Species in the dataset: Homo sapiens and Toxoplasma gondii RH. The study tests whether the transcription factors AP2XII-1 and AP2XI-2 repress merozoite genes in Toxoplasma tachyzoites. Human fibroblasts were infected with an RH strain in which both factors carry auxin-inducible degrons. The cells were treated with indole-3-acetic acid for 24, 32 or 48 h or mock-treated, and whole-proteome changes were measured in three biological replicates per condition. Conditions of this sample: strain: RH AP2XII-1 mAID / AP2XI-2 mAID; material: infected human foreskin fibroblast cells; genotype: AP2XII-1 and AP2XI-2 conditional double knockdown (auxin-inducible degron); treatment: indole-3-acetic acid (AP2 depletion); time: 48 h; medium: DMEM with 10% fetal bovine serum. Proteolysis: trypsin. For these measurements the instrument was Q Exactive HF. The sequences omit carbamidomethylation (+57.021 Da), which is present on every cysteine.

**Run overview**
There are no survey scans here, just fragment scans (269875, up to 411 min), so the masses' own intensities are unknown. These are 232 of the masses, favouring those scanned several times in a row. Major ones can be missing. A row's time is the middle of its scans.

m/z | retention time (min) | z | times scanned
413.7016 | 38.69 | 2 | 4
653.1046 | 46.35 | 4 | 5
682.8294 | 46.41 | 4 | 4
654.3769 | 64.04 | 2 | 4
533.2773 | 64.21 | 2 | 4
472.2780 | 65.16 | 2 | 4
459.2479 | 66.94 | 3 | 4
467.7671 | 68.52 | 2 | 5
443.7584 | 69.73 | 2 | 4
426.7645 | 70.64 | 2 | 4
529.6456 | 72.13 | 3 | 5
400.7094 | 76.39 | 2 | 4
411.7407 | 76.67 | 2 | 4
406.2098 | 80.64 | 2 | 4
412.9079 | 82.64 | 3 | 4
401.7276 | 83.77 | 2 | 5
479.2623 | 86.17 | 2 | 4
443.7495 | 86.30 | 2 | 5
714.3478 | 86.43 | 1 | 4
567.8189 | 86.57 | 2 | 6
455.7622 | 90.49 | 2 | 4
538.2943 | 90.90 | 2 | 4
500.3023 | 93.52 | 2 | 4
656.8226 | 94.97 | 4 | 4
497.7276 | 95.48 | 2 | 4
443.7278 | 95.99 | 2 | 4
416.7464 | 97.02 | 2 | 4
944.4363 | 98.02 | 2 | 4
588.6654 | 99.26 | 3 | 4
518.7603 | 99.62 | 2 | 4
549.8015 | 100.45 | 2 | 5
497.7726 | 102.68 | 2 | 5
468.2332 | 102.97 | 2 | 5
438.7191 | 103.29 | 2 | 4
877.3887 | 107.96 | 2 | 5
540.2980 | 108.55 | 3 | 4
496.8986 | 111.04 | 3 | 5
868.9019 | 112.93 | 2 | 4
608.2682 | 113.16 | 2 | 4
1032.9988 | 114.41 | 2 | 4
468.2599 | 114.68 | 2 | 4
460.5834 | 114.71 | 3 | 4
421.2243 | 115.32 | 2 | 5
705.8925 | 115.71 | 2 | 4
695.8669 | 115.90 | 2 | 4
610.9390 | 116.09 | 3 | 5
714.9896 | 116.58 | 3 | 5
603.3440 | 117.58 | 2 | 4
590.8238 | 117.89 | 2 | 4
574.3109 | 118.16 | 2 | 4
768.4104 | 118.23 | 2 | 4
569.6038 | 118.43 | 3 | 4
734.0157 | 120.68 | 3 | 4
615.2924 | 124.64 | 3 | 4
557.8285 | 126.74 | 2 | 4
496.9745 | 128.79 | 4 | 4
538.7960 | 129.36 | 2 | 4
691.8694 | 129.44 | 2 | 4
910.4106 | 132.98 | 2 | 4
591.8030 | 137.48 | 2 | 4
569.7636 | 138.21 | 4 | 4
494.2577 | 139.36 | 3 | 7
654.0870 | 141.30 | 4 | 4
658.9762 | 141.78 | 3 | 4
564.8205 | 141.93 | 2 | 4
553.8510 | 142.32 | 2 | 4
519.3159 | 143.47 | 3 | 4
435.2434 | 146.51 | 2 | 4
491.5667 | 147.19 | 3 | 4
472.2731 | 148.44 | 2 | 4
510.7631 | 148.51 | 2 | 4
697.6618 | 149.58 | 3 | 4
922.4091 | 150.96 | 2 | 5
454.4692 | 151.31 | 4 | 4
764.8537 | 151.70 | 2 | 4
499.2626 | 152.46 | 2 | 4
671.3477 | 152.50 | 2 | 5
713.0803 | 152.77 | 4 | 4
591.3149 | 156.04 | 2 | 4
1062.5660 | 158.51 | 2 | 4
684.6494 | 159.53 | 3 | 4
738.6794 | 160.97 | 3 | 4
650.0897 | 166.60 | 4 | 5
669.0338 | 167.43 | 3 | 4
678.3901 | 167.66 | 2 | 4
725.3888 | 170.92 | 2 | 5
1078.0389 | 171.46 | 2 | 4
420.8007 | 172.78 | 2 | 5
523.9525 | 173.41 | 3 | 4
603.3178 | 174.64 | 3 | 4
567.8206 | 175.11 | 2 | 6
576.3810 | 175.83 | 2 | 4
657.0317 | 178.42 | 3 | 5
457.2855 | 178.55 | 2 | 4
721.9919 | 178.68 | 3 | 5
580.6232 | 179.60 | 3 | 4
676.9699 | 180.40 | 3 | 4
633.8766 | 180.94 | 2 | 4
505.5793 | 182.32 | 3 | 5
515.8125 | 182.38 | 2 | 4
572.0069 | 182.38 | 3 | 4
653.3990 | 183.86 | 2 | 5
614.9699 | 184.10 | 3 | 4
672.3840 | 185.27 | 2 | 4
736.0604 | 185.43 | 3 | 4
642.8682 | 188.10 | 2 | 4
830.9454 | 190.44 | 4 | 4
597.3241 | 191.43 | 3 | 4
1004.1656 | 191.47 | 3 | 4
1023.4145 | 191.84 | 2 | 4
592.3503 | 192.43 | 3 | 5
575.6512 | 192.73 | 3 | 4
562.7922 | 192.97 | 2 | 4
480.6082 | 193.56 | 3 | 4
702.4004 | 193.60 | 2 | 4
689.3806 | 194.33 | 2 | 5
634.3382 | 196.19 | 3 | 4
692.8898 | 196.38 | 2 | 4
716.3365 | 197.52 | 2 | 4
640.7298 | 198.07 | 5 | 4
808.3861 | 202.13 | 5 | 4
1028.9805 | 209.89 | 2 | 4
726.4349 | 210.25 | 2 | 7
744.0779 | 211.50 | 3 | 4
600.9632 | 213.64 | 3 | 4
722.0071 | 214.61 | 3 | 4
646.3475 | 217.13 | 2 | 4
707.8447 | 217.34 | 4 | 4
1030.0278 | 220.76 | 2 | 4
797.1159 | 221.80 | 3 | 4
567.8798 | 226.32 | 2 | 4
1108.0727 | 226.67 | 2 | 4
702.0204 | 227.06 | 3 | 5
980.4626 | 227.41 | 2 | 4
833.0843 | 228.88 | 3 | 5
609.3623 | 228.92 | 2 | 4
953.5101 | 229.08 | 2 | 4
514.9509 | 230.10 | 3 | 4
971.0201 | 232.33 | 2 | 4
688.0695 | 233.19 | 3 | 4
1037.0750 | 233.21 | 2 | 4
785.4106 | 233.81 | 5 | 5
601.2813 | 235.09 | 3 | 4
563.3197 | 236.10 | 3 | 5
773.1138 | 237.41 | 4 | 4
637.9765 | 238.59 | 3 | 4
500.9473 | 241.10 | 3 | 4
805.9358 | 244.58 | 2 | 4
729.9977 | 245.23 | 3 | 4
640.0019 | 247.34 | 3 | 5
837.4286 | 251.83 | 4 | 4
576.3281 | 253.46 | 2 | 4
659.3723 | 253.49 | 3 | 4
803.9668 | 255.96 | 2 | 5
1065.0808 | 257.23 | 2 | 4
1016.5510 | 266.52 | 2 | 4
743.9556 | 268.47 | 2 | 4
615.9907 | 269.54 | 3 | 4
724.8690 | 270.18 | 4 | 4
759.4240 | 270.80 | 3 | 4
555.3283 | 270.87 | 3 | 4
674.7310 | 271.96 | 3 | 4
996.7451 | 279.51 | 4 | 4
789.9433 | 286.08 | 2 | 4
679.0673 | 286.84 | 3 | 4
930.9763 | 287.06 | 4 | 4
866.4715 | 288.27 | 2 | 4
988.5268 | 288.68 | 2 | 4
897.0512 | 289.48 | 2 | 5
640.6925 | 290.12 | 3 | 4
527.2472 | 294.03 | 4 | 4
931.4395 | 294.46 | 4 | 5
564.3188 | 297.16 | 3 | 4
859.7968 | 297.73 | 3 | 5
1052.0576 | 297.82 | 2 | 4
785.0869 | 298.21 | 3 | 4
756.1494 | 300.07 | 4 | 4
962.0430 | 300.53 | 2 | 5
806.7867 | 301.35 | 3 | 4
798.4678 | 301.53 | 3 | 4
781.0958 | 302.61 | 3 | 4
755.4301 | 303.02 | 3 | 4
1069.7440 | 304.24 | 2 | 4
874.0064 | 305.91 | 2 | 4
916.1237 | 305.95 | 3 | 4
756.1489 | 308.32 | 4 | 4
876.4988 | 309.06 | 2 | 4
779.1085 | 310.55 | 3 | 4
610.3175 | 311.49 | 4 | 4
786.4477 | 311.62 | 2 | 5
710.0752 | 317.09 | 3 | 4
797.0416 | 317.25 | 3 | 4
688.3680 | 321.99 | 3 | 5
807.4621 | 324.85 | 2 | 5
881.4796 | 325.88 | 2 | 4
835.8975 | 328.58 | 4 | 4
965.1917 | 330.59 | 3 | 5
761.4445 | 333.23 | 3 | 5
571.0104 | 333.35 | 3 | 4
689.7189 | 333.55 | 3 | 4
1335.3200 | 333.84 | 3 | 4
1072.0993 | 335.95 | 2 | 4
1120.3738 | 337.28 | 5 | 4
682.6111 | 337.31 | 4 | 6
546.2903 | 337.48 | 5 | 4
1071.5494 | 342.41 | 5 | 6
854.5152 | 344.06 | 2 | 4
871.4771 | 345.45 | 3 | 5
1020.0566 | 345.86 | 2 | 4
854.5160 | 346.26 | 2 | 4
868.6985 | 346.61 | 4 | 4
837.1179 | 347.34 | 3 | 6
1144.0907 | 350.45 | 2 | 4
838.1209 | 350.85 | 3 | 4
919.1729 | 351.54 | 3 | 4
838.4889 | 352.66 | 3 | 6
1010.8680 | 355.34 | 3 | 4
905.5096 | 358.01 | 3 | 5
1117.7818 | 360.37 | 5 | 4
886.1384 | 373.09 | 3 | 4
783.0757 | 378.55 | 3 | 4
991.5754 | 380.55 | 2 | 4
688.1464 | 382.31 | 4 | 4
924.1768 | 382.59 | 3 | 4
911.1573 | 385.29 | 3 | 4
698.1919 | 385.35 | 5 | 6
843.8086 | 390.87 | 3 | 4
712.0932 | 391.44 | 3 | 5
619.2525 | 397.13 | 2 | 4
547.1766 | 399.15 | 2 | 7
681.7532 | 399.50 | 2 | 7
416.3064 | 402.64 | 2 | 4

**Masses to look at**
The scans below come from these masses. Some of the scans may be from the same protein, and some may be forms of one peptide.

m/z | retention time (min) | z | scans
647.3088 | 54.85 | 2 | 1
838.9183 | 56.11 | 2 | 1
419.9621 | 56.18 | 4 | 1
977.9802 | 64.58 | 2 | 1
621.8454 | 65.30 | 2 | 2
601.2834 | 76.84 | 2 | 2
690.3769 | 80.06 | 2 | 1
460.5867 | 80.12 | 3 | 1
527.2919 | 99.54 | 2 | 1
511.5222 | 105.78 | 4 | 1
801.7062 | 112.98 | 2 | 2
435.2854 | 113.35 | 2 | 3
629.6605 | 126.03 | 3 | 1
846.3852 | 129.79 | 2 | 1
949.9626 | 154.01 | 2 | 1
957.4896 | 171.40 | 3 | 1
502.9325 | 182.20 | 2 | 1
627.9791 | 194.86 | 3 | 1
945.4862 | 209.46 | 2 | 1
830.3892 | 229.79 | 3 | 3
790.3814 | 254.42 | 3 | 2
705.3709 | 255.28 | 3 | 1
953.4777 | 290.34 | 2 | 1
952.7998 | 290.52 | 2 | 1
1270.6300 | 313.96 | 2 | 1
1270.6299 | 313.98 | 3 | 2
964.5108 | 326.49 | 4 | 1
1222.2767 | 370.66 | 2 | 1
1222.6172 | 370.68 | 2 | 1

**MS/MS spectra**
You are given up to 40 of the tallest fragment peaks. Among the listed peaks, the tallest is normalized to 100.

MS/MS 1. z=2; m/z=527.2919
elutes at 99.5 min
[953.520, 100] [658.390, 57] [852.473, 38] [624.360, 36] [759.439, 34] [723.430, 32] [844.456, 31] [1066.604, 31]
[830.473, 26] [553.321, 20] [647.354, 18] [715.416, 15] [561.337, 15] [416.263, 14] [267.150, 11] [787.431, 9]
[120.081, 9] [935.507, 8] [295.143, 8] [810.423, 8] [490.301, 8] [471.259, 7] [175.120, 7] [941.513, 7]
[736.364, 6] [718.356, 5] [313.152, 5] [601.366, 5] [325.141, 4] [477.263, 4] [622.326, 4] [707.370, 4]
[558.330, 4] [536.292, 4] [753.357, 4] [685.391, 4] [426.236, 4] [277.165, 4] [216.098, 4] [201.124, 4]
Assignment: FFTPATLTR
How sure: secure
Interpreted peaks: 175.120 y1, 490.301 y4, 561.337 y5, 658.390 y6, 759.439 y7, 295.143 b2, 267.150 a2, 120.081 imm F

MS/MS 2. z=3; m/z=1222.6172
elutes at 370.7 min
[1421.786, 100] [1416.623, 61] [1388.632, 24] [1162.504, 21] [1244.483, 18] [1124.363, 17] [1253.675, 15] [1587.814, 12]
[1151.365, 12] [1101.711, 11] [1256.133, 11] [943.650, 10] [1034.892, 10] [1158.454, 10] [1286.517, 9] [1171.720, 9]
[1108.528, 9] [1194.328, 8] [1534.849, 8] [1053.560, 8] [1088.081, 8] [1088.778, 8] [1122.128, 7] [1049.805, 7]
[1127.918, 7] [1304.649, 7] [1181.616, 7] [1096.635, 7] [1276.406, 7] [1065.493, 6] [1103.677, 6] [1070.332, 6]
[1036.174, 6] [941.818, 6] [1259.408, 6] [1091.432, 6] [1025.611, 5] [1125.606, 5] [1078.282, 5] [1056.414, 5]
Assignment: DTATQEGREEEAVPGLSPDFLPASLSSSFFPLLR as its M+2 isotope
How sure: uncertain
Interpreted peaks: 1053.560 y9, 1253.675 y11, 1421.786 y13, 1534.849 y14, 1416.623 b13, 1065.493 b20²⁺

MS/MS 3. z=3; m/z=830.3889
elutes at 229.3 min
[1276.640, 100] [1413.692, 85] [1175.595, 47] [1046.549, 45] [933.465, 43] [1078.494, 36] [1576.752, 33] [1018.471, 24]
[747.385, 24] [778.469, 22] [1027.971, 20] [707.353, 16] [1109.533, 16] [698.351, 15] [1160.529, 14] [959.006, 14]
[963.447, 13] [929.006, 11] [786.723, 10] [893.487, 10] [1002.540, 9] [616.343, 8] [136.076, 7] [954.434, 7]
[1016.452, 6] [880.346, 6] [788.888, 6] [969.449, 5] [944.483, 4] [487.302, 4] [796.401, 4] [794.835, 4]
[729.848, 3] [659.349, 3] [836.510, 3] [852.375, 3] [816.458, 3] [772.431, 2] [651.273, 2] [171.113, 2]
Assignment: VAYTEADYYHTELWMEQALR
How sure: secure
Interpreted peaks: 487.302 y4, 616.343 y5, 747.385 y6, 933.465 y7, 1046.549 y8, 1175.595 y9, 1276.640 y10, 1413.692 y11, 707.353 y11²⁺, 1576.752 y12, 788.888 y12²⁺, 963.447 y15²⁺, 1027.971 y16²⁺, 1078.494 y17²⁺, 171.113 b2, 698.351 y11-H2O²⁺, 136.076 imm Y

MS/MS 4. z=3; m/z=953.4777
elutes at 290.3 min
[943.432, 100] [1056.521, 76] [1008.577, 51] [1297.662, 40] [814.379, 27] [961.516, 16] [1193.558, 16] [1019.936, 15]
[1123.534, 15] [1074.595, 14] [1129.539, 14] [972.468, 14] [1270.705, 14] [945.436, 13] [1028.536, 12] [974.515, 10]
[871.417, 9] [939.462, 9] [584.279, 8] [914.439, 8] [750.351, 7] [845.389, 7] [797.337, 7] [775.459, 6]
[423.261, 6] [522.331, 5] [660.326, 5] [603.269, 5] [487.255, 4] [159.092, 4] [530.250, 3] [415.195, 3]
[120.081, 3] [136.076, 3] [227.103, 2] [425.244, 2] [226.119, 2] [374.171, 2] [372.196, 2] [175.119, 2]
Assignment: TNRPDMVEIWDTTSSDPEFLVYLK as its M+2 isotope
How sure: probable
Interpreted peaks: 423.261 y3, 522.331 y4, 1008.577 y8, 1297.662 y11, 372.196 b3, 584.279 b5, 814.379 b7, 943.432 b8, 1056.521 b9, 227.103 int. PE, 374.171 int. PEF, 415.195 int. IWD, 487.255 int. PEFL, 120.081 imm F, 136.076 imm Y, 159.092 imm W

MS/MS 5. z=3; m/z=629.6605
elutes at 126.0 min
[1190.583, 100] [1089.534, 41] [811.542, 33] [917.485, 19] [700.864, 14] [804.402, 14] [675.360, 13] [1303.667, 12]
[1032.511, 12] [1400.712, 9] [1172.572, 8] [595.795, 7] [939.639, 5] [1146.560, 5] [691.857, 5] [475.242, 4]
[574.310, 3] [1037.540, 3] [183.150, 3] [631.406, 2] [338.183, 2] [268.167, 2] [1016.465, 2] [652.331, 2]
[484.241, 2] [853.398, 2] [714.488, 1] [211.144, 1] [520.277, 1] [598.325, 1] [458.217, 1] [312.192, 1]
Assignment: ATISNPITGDLETVHYR
How sure: secure
Interpreted peaks: 338.183 y2, 475.242 y3, 574.310 y4, 675.360 y5, 804.402 y6, 917.485 y7, 1032.511 y8, 1089.534 y9, 1190.583 y10, 595.795 y10²⁺, 1303.667 y11, 652.331 y11²⁺, 1400.712 y12, 700.864 y12²⁺, 458.217 y3-NH3, 1172.572 y10-H2O, 691.857 y12-H2O²⁺, 268.167 b3-H2O, 183.150 int. PI-CO, 211.144 int. PI, 312.192 int. PIT, 484.241 int. PITGD

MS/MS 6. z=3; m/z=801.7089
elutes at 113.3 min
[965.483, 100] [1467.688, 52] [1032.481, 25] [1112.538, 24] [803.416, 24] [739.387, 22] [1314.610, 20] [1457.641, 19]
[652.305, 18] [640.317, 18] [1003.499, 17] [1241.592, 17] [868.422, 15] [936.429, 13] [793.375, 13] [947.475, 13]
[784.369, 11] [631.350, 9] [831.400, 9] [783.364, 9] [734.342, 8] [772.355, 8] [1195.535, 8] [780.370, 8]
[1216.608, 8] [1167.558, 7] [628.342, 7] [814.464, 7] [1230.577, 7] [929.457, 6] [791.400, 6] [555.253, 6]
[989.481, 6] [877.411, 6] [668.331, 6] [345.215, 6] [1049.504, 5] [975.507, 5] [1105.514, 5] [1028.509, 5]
Assignment: MLENYPSTPEEFPEVGAEAHR
How sure: probable
Interpreted peaks: 640.317 y6, 739.387 y7, 868.422 y8, 965.483 y9, 1112.538 y10, 1241.592 y11, 1467.688 y13, 734.342 y13²⁺, 947.475 y9-H2O

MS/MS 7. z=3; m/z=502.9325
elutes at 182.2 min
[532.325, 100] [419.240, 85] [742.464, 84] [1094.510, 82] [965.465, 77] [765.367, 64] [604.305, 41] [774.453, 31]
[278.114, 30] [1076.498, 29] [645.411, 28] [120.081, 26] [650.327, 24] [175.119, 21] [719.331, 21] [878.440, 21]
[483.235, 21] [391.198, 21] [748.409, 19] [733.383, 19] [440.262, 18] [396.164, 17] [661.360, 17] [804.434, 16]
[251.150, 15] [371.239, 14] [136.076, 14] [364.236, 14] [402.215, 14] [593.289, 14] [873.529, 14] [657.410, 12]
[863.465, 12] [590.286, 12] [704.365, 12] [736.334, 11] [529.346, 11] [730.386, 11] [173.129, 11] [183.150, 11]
Assignment: VSILESLDKW[Dioxidation]ER
How sure: probable
Interpreted peaks: 175.119 y1, 650.327 y4, 765.367 y5, 878.440 y6, 965.465 y7, 483.235 y7²⁺, 1094.510 y8, 604.305 y9²⁺, 704.365 y11²⁺, 1076.498 y8-H2O

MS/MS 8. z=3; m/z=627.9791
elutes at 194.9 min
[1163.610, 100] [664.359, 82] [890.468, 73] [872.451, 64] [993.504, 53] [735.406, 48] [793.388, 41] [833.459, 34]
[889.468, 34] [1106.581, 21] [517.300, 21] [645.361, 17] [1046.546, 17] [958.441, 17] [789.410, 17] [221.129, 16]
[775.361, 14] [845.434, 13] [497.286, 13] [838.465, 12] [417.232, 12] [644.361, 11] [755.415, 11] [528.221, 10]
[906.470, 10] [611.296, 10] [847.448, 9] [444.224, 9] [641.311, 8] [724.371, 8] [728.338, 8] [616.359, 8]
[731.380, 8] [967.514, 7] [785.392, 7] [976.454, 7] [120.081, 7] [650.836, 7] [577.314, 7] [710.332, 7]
Assignment: TFADFHGISIESSMLAR
How sure: secure
Interpreted peaks: 577.314 y5, 793.388 y7, 906.470 y8, 993.504 y9, 1106.581 y10, 1163.610 y11, 650.836 y12²⁺, 724.371 y13²⁺, 976.454 b9, 958.441 b9-H2O, 221.129 a2, 120.081 imm F

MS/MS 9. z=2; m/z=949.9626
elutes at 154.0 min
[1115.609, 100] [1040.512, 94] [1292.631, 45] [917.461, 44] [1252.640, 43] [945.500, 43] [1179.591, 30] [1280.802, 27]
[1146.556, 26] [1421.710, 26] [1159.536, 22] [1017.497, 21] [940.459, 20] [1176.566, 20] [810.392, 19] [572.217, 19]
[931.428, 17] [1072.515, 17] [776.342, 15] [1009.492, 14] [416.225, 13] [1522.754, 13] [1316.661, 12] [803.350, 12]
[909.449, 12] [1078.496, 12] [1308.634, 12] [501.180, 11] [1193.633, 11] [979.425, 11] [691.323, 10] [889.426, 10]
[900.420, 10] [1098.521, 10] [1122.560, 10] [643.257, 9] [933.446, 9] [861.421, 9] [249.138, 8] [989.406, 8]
Assignment: TFADFHGISIESSM[Oxidation]LAR as its M+1 isotope
How sure: favoured
Interpreted peaks: 1009.492 y9, 1122.560 y10, 1179.591 y11, 1316.661 y12, 776.342 b7, 889.426 b8, 945.500 y9-CH4SO, 861.421 a8, 917.461 parent-CH4SO²⁺, 940.459 parent-H2O²⁺

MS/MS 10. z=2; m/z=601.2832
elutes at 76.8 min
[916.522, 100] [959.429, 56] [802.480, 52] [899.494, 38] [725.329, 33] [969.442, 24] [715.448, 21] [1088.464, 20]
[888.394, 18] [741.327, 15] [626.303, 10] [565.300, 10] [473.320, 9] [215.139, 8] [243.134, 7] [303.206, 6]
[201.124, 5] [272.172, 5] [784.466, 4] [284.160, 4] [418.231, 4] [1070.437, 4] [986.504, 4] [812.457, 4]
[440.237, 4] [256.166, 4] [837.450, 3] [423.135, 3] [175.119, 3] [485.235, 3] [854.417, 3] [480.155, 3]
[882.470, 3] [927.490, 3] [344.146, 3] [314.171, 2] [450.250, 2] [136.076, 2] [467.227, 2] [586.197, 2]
Assignment: LEAYCFDGVK
How sure: secure
Interpreted peaks: 303.206 y3, 418.231 y4, 565.300 y5, 725.329 y6, 888.394 y7, 959.429 y8, 1088.464 y9, 243.134 b2, 314.171 b3, 215.139 a2, 423.135 int. CFD, 480.155 int. CFDG, 586.197 int. YCFD, 136.076 imm Y

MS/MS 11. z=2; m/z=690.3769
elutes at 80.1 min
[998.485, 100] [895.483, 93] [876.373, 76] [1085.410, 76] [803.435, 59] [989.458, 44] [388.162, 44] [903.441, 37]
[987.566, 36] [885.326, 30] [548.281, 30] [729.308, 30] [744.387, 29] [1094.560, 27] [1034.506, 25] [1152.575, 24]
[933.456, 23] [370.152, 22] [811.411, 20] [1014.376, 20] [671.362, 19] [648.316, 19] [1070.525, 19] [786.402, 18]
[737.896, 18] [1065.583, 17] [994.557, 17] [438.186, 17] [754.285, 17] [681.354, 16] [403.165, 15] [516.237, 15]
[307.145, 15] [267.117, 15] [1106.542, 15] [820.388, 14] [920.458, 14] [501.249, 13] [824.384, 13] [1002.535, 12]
Assignment: NTVAVPLHWSQK
How sure: probable
Interpreted peaks: 548.281 y4, 895.483 y7, 994.557 y8, 1065.583 y9
Likely also present: SYHIFYQMCK, charge 2, m/z 688.81; its peaks: 307.145 y2, 388.162 b3, 438.186 y3, 501.249 b4, 648.316 b5, 729.308 y5, 876.373 y6, 989.458 y7

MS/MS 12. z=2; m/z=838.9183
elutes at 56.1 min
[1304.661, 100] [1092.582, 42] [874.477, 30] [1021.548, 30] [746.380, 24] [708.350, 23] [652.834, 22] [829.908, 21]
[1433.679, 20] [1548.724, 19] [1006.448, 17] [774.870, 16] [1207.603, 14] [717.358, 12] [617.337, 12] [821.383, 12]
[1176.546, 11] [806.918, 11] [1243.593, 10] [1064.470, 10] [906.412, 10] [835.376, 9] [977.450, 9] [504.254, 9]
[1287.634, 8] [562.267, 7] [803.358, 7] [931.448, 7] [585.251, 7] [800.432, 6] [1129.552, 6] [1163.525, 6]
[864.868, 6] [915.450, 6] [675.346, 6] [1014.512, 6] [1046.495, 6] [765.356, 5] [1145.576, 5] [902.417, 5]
Assignment: KDEPDAFKELGTGNR
How sure: secure
Interpreted peaks: 504.254 y5, 617.337 y6, 746.380 y7, 874.477 y8, 1021.548 y9, 1092.582 y10, 1207.603 y11, 1304.661 y12, 652.834 y12²⁺, 717.358 y13²⁺, 1548.724 y14, 774.870 y14²⁺, 585.251 b5, 803.358 b7, 931.448 b8, 1287.634 y12-NH3, 708.350 y13-H2O²⁺, 829.908 parent-H2O²⁺

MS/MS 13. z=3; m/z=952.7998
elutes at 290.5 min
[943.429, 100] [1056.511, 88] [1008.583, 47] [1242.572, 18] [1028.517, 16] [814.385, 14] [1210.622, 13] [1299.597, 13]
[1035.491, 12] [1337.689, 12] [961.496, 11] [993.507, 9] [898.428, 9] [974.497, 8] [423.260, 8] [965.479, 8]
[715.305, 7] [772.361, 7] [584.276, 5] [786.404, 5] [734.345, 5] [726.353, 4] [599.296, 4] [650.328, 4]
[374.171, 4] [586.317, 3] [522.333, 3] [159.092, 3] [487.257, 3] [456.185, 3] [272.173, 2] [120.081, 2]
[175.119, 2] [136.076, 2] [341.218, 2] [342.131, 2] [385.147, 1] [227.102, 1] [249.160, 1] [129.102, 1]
Assignment: TNRPDMVEIWDTTSSDPEFLVYLK
How sure: probable
Interpreted peaks: 423.260 y3, 522.333 y4, 1008.583 y8, 1210.622 y10, 584.276 b5, 814.385 b7, 943.429 b8, 1056.511 b9, 1242.572 b10, 129.102 y1-H2O, 1028.517 a9, 227.102 int. PE, 342.131 int. DPE, 374.171 int. PEF, 487.257 int. PEFL, 120.081 imm F, 136.076 imm Y, 159.092 imm W

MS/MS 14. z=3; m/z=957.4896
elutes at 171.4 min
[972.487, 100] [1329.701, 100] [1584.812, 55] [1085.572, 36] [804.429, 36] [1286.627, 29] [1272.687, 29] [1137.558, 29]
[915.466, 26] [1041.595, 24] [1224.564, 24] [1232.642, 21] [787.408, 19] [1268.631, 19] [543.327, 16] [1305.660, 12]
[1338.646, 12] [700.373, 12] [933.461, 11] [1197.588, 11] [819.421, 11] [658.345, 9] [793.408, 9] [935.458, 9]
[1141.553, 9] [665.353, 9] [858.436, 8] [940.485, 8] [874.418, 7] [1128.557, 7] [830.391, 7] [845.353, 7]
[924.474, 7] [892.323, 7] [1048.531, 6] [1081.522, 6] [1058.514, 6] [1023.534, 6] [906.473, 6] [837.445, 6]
Assignment: TPLVGPGGSASFGSAPGTPFLGGASGAQTPAR
How sure: probable
Interpreted peaks: 700.373 y7, 787.408 y8, 858.436 y9, 915.466 y10, 972.487 y11, 1085.572 y12, 1232.642 y13, 1329.701 y14, 665.353 y14²⁺, 1584.812 y17, 837.445 b10, 924.474 b11, 1128.557 b13, 1286.627 b15, 906.473 b11-H2O, 1197.588 b14-H2O, 1268.631 b15-H2O

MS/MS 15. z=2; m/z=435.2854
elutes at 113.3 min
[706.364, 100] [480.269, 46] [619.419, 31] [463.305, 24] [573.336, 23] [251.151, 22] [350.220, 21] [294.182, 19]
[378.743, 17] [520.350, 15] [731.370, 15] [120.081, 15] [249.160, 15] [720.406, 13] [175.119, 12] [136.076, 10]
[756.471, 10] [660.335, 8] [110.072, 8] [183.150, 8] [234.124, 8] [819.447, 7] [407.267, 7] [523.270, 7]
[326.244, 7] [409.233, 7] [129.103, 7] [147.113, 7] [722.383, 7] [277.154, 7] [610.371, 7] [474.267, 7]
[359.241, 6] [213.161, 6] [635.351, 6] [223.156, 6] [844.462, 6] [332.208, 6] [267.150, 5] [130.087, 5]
Assignment: LHVLLFK
How sure: secure
Interpreted peaks: 147.113 y1, 294.182 y2, 407.267 y3, 520.350 y4, 619.419 y5, 756.471 y6, 378.743 y6²⁺, 251.151 b2, 350.220 b3, 463.305 b4, 129.103 y1-H2O, 130.087 y1-NH3, 277.154 y2-NH3, 332.208 b3-H2O, 223.156 a2, 326.244 int. VLL, 110.072 imm H, 120.081 imm F
Likely also present: FFVDALR, charge 2, m/z 434.24; its peaks: 175.119 y1, 359.241 y3, 474.267 y4, 573.336 y5, 720.406 y6

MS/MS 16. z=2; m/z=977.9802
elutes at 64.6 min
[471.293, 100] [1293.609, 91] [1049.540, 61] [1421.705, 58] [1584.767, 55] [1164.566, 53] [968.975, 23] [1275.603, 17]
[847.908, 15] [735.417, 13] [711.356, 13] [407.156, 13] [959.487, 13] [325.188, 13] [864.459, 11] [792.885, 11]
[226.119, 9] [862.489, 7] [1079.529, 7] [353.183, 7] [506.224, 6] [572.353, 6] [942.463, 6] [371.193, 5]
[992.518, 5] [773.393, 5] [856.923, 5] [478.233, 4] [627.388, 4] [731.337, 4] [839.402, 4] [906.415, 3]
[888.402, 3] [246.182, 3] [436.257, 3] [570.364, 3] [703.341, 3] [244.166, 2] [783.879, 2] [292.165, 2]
Assignment: ELQYKEDGQEYGQVLR
How sure: secure
Interpreted peaks: 572.353 y5, 735.417 y6, 864.459 y7, 992.518 y8, 1049.540 y9, 1164.566 y10, 1293.609 y11, 1421.705 y12, 711.356 y12²⁺, 1584.767 y13, 792.885 y13²⁺, 856.923 y14²⁺, 371.193 b3, 906.415 b7, 1275.603 y11-H2O, 783.879 y13-H2O²⁺, 847.908 y14-H2O²⁺, 353.183 b3-H2O, 968.975 parent-H2O²⁺, 292.165 int. YK

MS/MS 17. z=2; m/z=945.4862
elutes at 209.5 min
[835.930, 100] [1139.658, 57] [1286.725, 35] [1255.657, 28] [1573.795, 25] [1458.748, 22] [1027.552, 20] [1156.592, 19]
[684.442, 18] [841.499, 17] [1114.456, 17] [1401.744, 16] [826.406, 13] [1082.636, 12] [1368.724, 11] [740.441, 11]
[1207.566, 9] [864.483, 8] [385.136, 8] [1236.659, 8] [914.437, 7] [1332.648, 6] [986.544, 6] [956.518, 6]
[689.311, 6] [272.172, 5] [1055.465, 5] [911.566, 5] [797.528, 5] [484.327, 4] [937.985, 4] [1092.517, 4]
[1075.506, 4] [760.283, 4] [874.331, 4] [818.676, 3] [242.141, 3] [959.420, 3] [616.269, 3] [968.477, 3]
Assignment: AFPN[Deamidated]GDFGGNNISIVLPR as its M+1 isotope
How sure: probable
Interpreted peaks: 272.172 y2, 484.327 y4, 684.442 y6, 797.528 y7, 911.566 y8, 1082.636 y10, 1139.658 y11, 1286.725 y12, 1401.744 y13, 1573.795 y15, 835.930 y16²⁺, 385.136 int. PN[Deamidated]GD

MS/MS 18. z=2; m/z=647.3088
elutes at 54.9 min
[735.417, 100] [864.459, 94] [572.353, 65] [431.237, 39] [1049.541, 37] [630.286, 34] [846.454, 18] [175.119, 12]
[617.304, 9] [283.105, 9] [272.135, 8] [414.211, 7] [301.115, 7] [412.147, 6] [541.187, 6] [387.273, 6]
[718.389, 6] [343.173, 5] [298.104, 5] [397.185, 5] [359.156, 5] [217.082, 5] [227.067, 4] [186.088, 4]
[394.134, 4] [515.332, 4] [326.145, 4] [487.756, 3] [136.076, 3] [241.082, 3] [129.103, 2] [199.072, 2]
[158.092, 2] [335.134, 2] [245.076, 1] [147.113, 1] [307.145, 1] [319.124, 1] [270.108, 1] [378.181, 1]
Relative to scan 16, this peptide measures about 661.34 Da lighter. The peaks in common include that scan's y5, y6, y7 and y9. Moved by the same mass: that scan's b7 to 245.076 (b2 here).
Assignment: EDGQEYGQVLR
How sure: secure
Interpreted peaks: 175.119 y1, 387.273 y3, 515.332 y4, 572.353 y5, 735.417 y6, 864.459 y7, 1049.541 y9, 245.076 b2, 158.092 y1-NH3, 718.389 y6-NH3, 846.454 y7-H2O, 487.756 y8-H2O²⁺, 227.067 b2-H2O, 412.147 b4-H2O, 541.187 b5-H2O, 217.082 a2, 186.088 int. GQ, 301.115 int. DGQ, 136.076 imm Y

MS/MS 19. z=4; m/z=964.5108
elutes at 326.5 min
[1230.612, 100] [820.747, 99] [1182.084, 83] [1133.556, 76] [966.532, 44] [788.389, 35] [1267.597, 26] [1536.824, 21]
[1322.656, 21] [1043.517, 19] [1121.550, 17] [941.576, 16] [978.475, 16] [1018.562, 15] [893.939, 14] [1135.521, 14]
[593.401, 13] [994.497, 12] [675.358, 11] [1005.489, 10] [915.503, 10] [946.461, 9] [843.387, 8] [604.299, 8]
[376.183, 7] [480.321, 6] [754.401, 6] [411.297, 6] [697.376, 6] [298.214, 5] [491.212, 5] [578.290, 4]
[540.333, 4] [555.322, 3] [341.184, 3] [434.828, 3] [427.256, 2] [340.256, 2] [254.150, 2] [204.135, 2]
Assignment: LALLLESLSASLPSPPPVFHPQASHSSLSSSILDGDGK
How sure: probable
Interpreted peaks: 204.135 y2, 376.183 y4, 491.212 y5, 604.299 y6, 978.475 y10, 1133.556 y22²⁺, 1182.084 y23²⁺, 788.389 y23³⁺, 1230.612 y24²⁺, 820.747 y24³⁺, 1322.656 y26²⁺, 298.214 b3, 411.297 b4, 675.358 int. PPPVFH

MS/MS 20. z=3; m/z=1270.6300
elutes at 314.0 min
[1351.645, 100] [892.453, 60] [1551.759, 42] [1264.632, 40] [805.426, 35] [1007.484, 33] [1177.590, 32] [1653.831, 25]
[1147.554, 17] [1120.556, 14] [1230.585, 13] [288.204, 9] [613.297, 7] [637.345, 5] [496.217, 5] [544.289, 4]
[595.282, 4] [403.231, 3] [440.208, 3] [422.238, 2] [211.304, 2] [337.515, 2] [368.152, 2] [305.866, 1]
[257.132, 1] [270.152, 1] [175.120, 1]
Assignment: EGAQAGVAGGETPFLEGISSLGGATSLSSGLDSPASFDLR as its M+1 isotope
How sure: probable
Interpreted peaks: 175.120 y1, 288.204 y2, 403.231 y3, 805.426 y7, 892.453 y8, 1007.484 y9, 1120.556 y10, 1177.590 y11, 1264.632 y12, 1351.645 y13, 1551.759 y15, 613.297 b7, 368.152 b4-H2O, 496.217 b6-H2O, 595.282 b7-H2O

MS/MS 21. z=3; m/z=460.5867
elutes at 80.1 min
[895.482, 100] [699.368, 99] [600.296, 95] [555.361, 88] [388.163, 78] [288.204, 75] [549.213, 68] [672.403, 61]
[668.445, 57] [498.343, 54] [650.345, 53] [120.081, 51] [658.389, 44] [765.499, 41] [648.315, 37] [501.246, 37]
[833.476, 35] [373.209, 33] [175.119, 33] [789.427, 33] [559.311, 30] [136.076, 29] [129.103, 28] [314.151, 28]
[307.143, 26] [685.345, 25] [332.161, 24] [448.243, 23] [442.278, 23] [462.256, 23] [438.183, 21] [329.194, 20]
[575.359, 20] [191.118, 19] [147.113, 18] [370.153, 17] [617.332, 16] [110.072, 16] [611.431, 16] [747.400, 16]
Assignment: NTVAVPLHWSQK
How sure: probable
Interpreted peaks: 147.113 y1, 685.345 y5, 895.482 y7, 448.243 y7²⁺, 617.332 b11²⁺, 129.103 y1-H2O, 110.072 imm H

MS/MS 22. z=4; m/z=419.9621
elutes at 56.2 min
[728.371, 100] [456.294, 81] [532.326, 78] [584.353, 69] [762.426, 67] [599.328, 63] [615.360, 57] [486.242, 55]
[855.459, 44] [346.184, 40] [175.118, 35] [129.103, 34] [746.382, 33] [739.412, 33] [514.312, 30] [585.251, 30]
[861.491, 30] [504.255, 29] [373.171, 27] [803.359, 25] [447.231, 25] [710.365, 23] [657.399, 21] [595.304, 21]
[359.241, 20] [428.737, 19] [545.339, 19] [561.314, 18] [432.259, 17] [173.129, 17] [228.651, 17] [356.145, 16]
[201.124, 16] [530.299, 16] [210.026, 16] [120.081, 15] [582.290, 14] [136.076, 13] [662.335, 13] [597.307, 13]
Same neutral mass as scan 12, at another charge and at about the same time. Recurring here: that scan's b5, b7, y5 and y7.
Assignment: KDEPDAFKELGTGNR
How sure: secure
Interpreted peaks: 175.118 y1, 346.184 y3, 447.231 y4, 504.255 y5, 746.382 y7, 373.171 b3, 585.251 b5, 803.359 b7, 486.242 y5-H2O, 599.328 y6-H2O, 728.371 y7-H2O, 428.737 y8-H2O²⁺, 595.304 y11-H2O²⁺, 356.145 b3-NH3, 120.081 imm F

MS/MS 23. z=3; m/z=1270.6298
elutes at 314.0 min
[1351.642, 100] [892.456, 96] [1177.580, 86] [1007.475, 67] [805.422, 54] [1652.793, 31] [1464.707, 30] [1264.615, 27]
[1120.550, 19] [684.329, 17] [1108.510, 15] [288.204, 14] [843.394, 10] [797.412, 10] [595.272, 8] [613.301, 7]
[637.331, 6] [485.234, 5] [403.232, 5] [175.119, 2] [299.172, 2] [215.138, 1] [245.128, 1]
Assignment: EGAQAGVAGGETPFLEGISSLGGATSLSSGLDSPASFDLR as its M+1 isotope
How sure: probable
Interpreted peaks: 175.119 y1, 288.204 y2, 403.232 y3, 637.331 y5, 805.422 y7, 892.456 y8, 1007.475 y9, 1120.550 y10, 1177.580 y11, 1264.615 y12, 1351.642 y13, 1464.707 y14, 1652.793 y16, 613.301 b7, 684.329 b8, 595.272 b7-H2O, 1108.510 b13-NH3, 245.128 int. PF, 299.172 int. AGVA

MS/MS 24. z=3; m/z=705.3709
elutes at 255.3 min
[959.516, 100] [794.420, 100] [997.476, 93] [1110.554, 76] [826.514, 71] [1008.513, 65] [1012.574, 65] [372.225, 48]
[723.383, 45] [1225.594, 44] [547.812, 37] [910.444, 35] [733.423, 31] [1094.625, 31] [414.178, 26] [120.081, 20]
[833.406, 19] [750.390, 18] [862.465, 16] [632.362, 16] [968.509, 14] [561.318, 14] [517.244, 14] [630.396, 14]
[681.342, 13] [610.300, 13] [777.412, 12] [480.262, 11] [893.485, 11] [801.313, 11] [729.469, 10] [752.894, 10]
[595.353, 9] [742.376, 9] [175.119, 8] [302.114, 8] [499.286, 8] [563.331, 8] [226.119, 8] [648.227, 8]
Assignment: FHEPVLAVDFPETFLPQK
How sure: secure
Interpreted peaks: 372.225 y3, 733.423 y6, 862.465 y7, 959.516 y8, 480.262 y8²⁺, 752.894 y13²⁺, 414.178 b3, 610.300 b5, 723.383 b6, 794.420 b7, 893.485 b8, 1008.513 b9, 226.119 int. PQ, 120.081 imm F

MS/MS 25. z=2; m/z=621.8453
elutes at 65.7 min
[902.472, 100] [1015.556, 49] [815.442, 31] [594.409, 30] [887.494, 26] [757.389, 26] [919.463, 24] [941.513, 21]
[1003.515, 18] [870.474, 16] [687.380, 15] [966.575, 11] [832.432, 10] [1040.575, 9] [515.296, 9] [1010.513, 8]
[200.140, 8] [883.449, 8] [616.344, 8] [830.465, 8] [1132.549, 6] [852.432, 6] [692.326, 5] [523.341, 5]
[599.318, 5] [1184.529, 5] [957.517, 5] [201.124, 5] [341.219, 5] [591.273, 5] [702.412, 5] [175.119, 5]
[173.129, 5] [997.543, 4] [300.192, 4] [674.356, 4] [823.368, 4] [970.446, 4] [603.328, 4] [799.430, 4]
Assignment: NLLSGAATPSGVR
How sure: secure
Interpreted peaks: 175.119 y1, 515.296 y5, 616.344 y6, 687.380 y7, 815.442 y9, 902.472 y10, 1015.556 y11, 341.219 b3, 599.318 y6-NH3, 997.543 y11-H2O, 200.140 a2
Likely also present: SLVAIGTHDLSK, charge 2, m/z 620.85; its peaks: 201.124 b2, 300.192 b3, 757.389 y7, 870.474 y8, 941.513 y9, 1040.575 y10

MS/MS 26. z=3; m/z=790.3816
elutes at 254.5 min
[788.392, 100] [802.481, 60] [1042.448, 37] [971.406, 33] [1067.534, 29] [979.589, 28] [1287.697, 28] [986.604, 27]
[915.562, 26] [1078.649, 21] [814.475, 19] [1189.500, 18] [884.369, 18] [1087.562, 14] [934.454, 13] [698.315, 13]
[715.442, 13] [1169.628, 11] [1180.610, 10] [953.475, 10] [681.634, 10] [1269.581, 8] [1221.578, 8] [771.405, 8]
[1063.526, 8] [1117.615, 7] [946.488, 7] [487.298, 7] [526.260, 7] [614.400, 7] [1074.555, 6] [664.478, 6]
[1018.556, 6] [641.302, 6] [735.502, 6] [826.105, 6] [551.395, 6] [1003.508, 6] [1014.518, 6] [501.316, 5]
Assignment: KGTAVFWYNLFASGEGDYSTR
How sure: probable
Interpreted peaks: 526.260 y4, 698.315 y6, 884.369 y8, 971.406 y9, 1042.448 y10, 1189.500 y11, 953.475 b8, 1067.534 b9, 1180.610 b10
Likely also present: KPLVIIAEDVDGEALSTLVLNR, charge 3, m/z 789.12; its peaks: 501.316 y4, 614.400 y5, 664.478 b6, 715.442 y6, 802.481 y7, 915.562 y8, 1078.649 b10

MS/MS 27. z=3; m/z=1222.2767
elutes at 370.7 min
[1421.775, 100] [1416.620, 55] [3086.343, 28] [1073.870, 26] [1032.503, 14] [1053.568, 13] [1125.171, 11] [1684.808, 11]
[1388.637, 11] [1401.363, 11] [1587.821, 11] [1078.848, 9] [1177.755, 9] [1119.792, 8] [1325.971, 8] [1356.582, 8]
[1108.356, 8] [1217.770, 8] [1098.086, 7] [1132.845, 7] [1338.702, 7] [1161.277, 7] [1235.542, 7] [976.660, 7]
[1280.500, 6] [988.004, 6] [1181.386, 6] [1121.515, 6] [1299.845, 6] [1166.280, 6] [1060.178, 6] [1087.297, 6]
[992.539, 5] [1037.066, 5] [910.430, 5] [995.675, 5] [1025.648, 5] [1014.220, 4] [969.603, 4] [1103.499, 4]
Assignment: DTATQEGREEEAVPGLSPDFLPASLSSSFFPLLR as its M+1 isotope
How sure: uncertain
Interpreted peaks: 1053.568 y9, 1421.775 y13, 1338.702 y25²⁺, 1416.620 b13, 1388.637 a13

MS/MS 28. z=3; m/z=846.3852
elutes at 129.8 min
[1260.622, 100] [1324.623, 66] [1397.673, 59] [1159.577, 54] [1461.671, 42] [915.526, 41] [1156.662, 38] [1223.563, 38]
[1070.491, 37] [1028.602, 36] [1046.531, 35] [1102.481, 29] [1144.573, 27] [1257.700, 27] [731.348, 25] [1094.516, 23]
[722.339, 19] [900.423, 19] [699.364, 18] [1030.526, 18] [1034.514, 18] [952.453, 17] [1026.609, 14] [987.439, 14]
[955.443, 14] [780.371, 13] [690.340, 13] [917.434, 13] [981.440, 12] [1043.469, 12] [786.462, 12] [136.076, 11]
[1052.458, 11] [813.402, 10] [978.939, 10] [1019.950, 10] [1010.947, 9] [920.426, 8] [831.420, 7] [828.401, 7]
Assignment: VAYTEADYYHTELW[Dioxidation]M[Oxidation]EQALR
How sure: outside chance
Interpreted peaks: 981.440 y7, 1094.516 y8, 1223.563 y9, 1324.623 y10, 1461.671 y11, 731.348 y11²⁺, 987.439 y15²⁺, 1102.481 y17²⁺, 1030.526 y8-CH4SO, 1159.577 y9-CH4SO, 1260.622 y10-CH4SO, 1397.673 y11-CH4SO, 722.339 y11-H2O²⁺, 978.939 y15-NH3²⁺, 136.076 imm Y

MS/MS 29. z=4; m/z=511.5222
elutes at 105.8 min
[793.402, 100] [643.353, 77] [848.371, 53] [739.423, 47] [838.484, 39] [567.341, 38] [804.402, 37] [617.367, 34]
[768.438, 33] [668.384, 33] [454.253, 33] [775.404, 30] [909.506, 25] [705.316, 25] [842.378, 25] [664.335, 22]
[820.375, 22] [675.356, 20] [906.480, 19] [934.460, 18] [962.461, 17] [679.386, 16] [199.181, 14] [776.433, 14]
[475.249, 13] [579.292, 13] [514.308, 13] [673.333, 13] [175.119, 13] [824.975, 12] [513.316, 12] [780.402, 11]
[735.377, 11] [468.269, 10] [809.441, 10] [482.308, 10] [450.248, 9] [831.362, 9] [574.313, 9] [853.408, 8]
Compared with scan 5, this peptide measures about 156.10 Da heavier. The peaks in common include that scan's y3, y4, y5 and y6.
Assignment: RATISNPITGDLETVHYR
How sure: probable
Interpreted peaks: 175.119 y1, 475.249 y3, 574.313 y4, 675.356 y5, 804.402 y6, 643.353 b6, 735.377 b14²⁺, 450.248 y7-H2O²⁺

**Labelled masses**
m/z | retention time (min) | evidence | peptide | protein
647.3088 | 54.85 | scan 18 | EDGQEYGQVLR | Eukaryotic translation initiation factor 4C (B9PLP7)
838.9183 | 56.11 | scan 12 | KDEPDAFKELGTGNR | P4HA1
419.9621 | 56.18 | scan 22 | KDEPDAFKELGTGNR | P4HA1
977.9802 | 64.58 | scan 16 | ELQYKEDGQEYGQVLR | Eukaryotic translation initiation factor 4C (B9PLP7)
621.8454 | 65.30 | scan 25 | NLLSGAATPSGVR | PSP protein (A0A125YFF6)
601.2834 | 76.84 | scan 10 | LEAYCFDGVK | Eukaryotic translation initiation factor 4C (B9PLP7)
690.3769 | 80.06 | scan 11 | NTVAVPLHWSQK | PSP protein (A0A125YFF6)
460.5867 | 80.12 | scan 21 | NTVAVPLHWSQK | PSP protein (A0A125YFF6)
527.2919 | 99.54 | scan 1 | FFTPATLTR | S1/P1 nuclease (B6KMV3)
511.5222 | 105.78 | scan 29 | RATISNPITGDLETVHYR | P4HA1
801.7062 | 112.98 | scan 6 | MLENYPSTPEEFPEVGAEAHR | S1/P1 nuclease (B6KMV3)
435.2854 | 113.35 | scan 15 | LHVLLFK | CAVIN3
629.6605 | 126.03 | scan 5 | ATISNPITGDLETVHYR | P4HA1
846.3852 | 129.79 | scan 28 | VAYTEADYYHTELW[Dioxidation]M[Oxidation]EQALR (only a guess) | P4HA1, if the peptide is right
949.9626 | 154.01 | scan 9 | TFADFHGISIESSM[Oxidation]LAR as its M+1 isotope (uncertain) | S1/P1 nuclease (B6KMV3), if the peptide is right
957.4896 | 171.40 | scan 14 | TPLVGPGGSASFGSAPGTPFLGGASGAQTPAR | PSP protein (A0A125YFF6)
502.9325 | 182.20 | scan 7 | VSILESLDKW[Dioxidation]ER | PRKAR1A
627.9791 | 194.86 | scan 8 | TFADFHGISIESSMLAR | S1/P1 nuclease (B6KMV3)
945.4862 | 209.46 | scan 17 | AFPN[Deamidated]GDFGGNNISIVLPR as its M+1 isotope | S1/P1 nuclease (B6KMV3)
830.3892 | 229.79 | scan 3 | VAYTEADYYHTELWMEQALR | P4HA1
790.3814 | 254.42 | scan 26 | KGTAVFWYNLFASGEGDYSTR | P4HA1
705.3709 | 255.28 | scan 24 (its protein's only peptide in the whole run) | FHEPVLAVDFPETFLPQK | Transmembrane protein (A0A0F7UYH3) (rests on one peptide)
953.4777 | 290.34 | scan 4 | TNRPDMVEIWDTTSSDPEFLVYLK as its M+2 isotope | PSP protein (A0A125YFF6)
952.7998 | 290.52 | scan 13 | TNRPDMVEIWDTTSSDPEFLVYLK | PSP protein (A0A125YFF6)
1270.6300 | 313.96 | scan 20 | EGAQAGVAGGETPFLEGISSLGGATSLSSGLDSPASFDLR as its M+1 isotope | PSP protein (A0A125YFF6)
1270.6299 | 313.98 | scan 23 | EGAQAGVAGGETPFLEGISSLGGATSLSSGLDSPASFDLR as its M+1 isotope | PSP protein (A0A125YFF6)
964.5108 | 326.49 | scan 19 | LALLLESLSASLPSPPPVFHPQASHSSLSSSILDGDGK | S1/P1 nuclease (B6KMV3)
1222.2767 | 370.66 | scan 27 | DTATQEGREEEAVPGLSPDFLPASLSSSFFPLLR as its M+1 isotope (uncertain) | S1/P1 nuclease (B6KMV3), if the peptide is right
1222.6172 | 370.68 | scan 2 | DTATQEGREEEAVPGLSPDFLPASLSSSFFPLLR as its M+2 isotope (uncertain) | S1/P1 nuclease (B6KMV3), if the peptide is right

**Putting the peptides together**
- Scans 1, 6, 8, 17 and 19: 5 peptides of S1/P1 nuclease (BN1205_032660, B6KMV3, Toxoplasma gondii). These scans cover residues 293-310, 314-334, 387-403, 447-484 and 593-601 of its 632 residues. Scans 2, 9 and 27 may belong here too.
- Scans 3, 5, 12, 22, 26 and 29: 5 peptides of Prolyl 4-hydroxylase subunit alpha-1 (P4HA1, P13674, Homo sapiens). These scans cover residues 173-192, 362-379, 435-449 and 479-499 of its 534 residues. Scan 28 may belong here too.
- Scans 4, 11, 13, 14, 20, 21, 23 and 25: 5 peptides of PSP protein (TGVEG_314740, A0A125YFF6, Toxoplasma gondii). These scans cover residues 271-294, 298-309, 523-562, 625-637 and 646-677 of its 758 residues.
- Scans 10, 16 and 18: 3 peptides of Eukaryotic translation initiation factor 4C (BN1205_072000, B9PLP7, Toxoplasma gondii). These scans cover residues 25-40 and 47-56 of its 159 residues.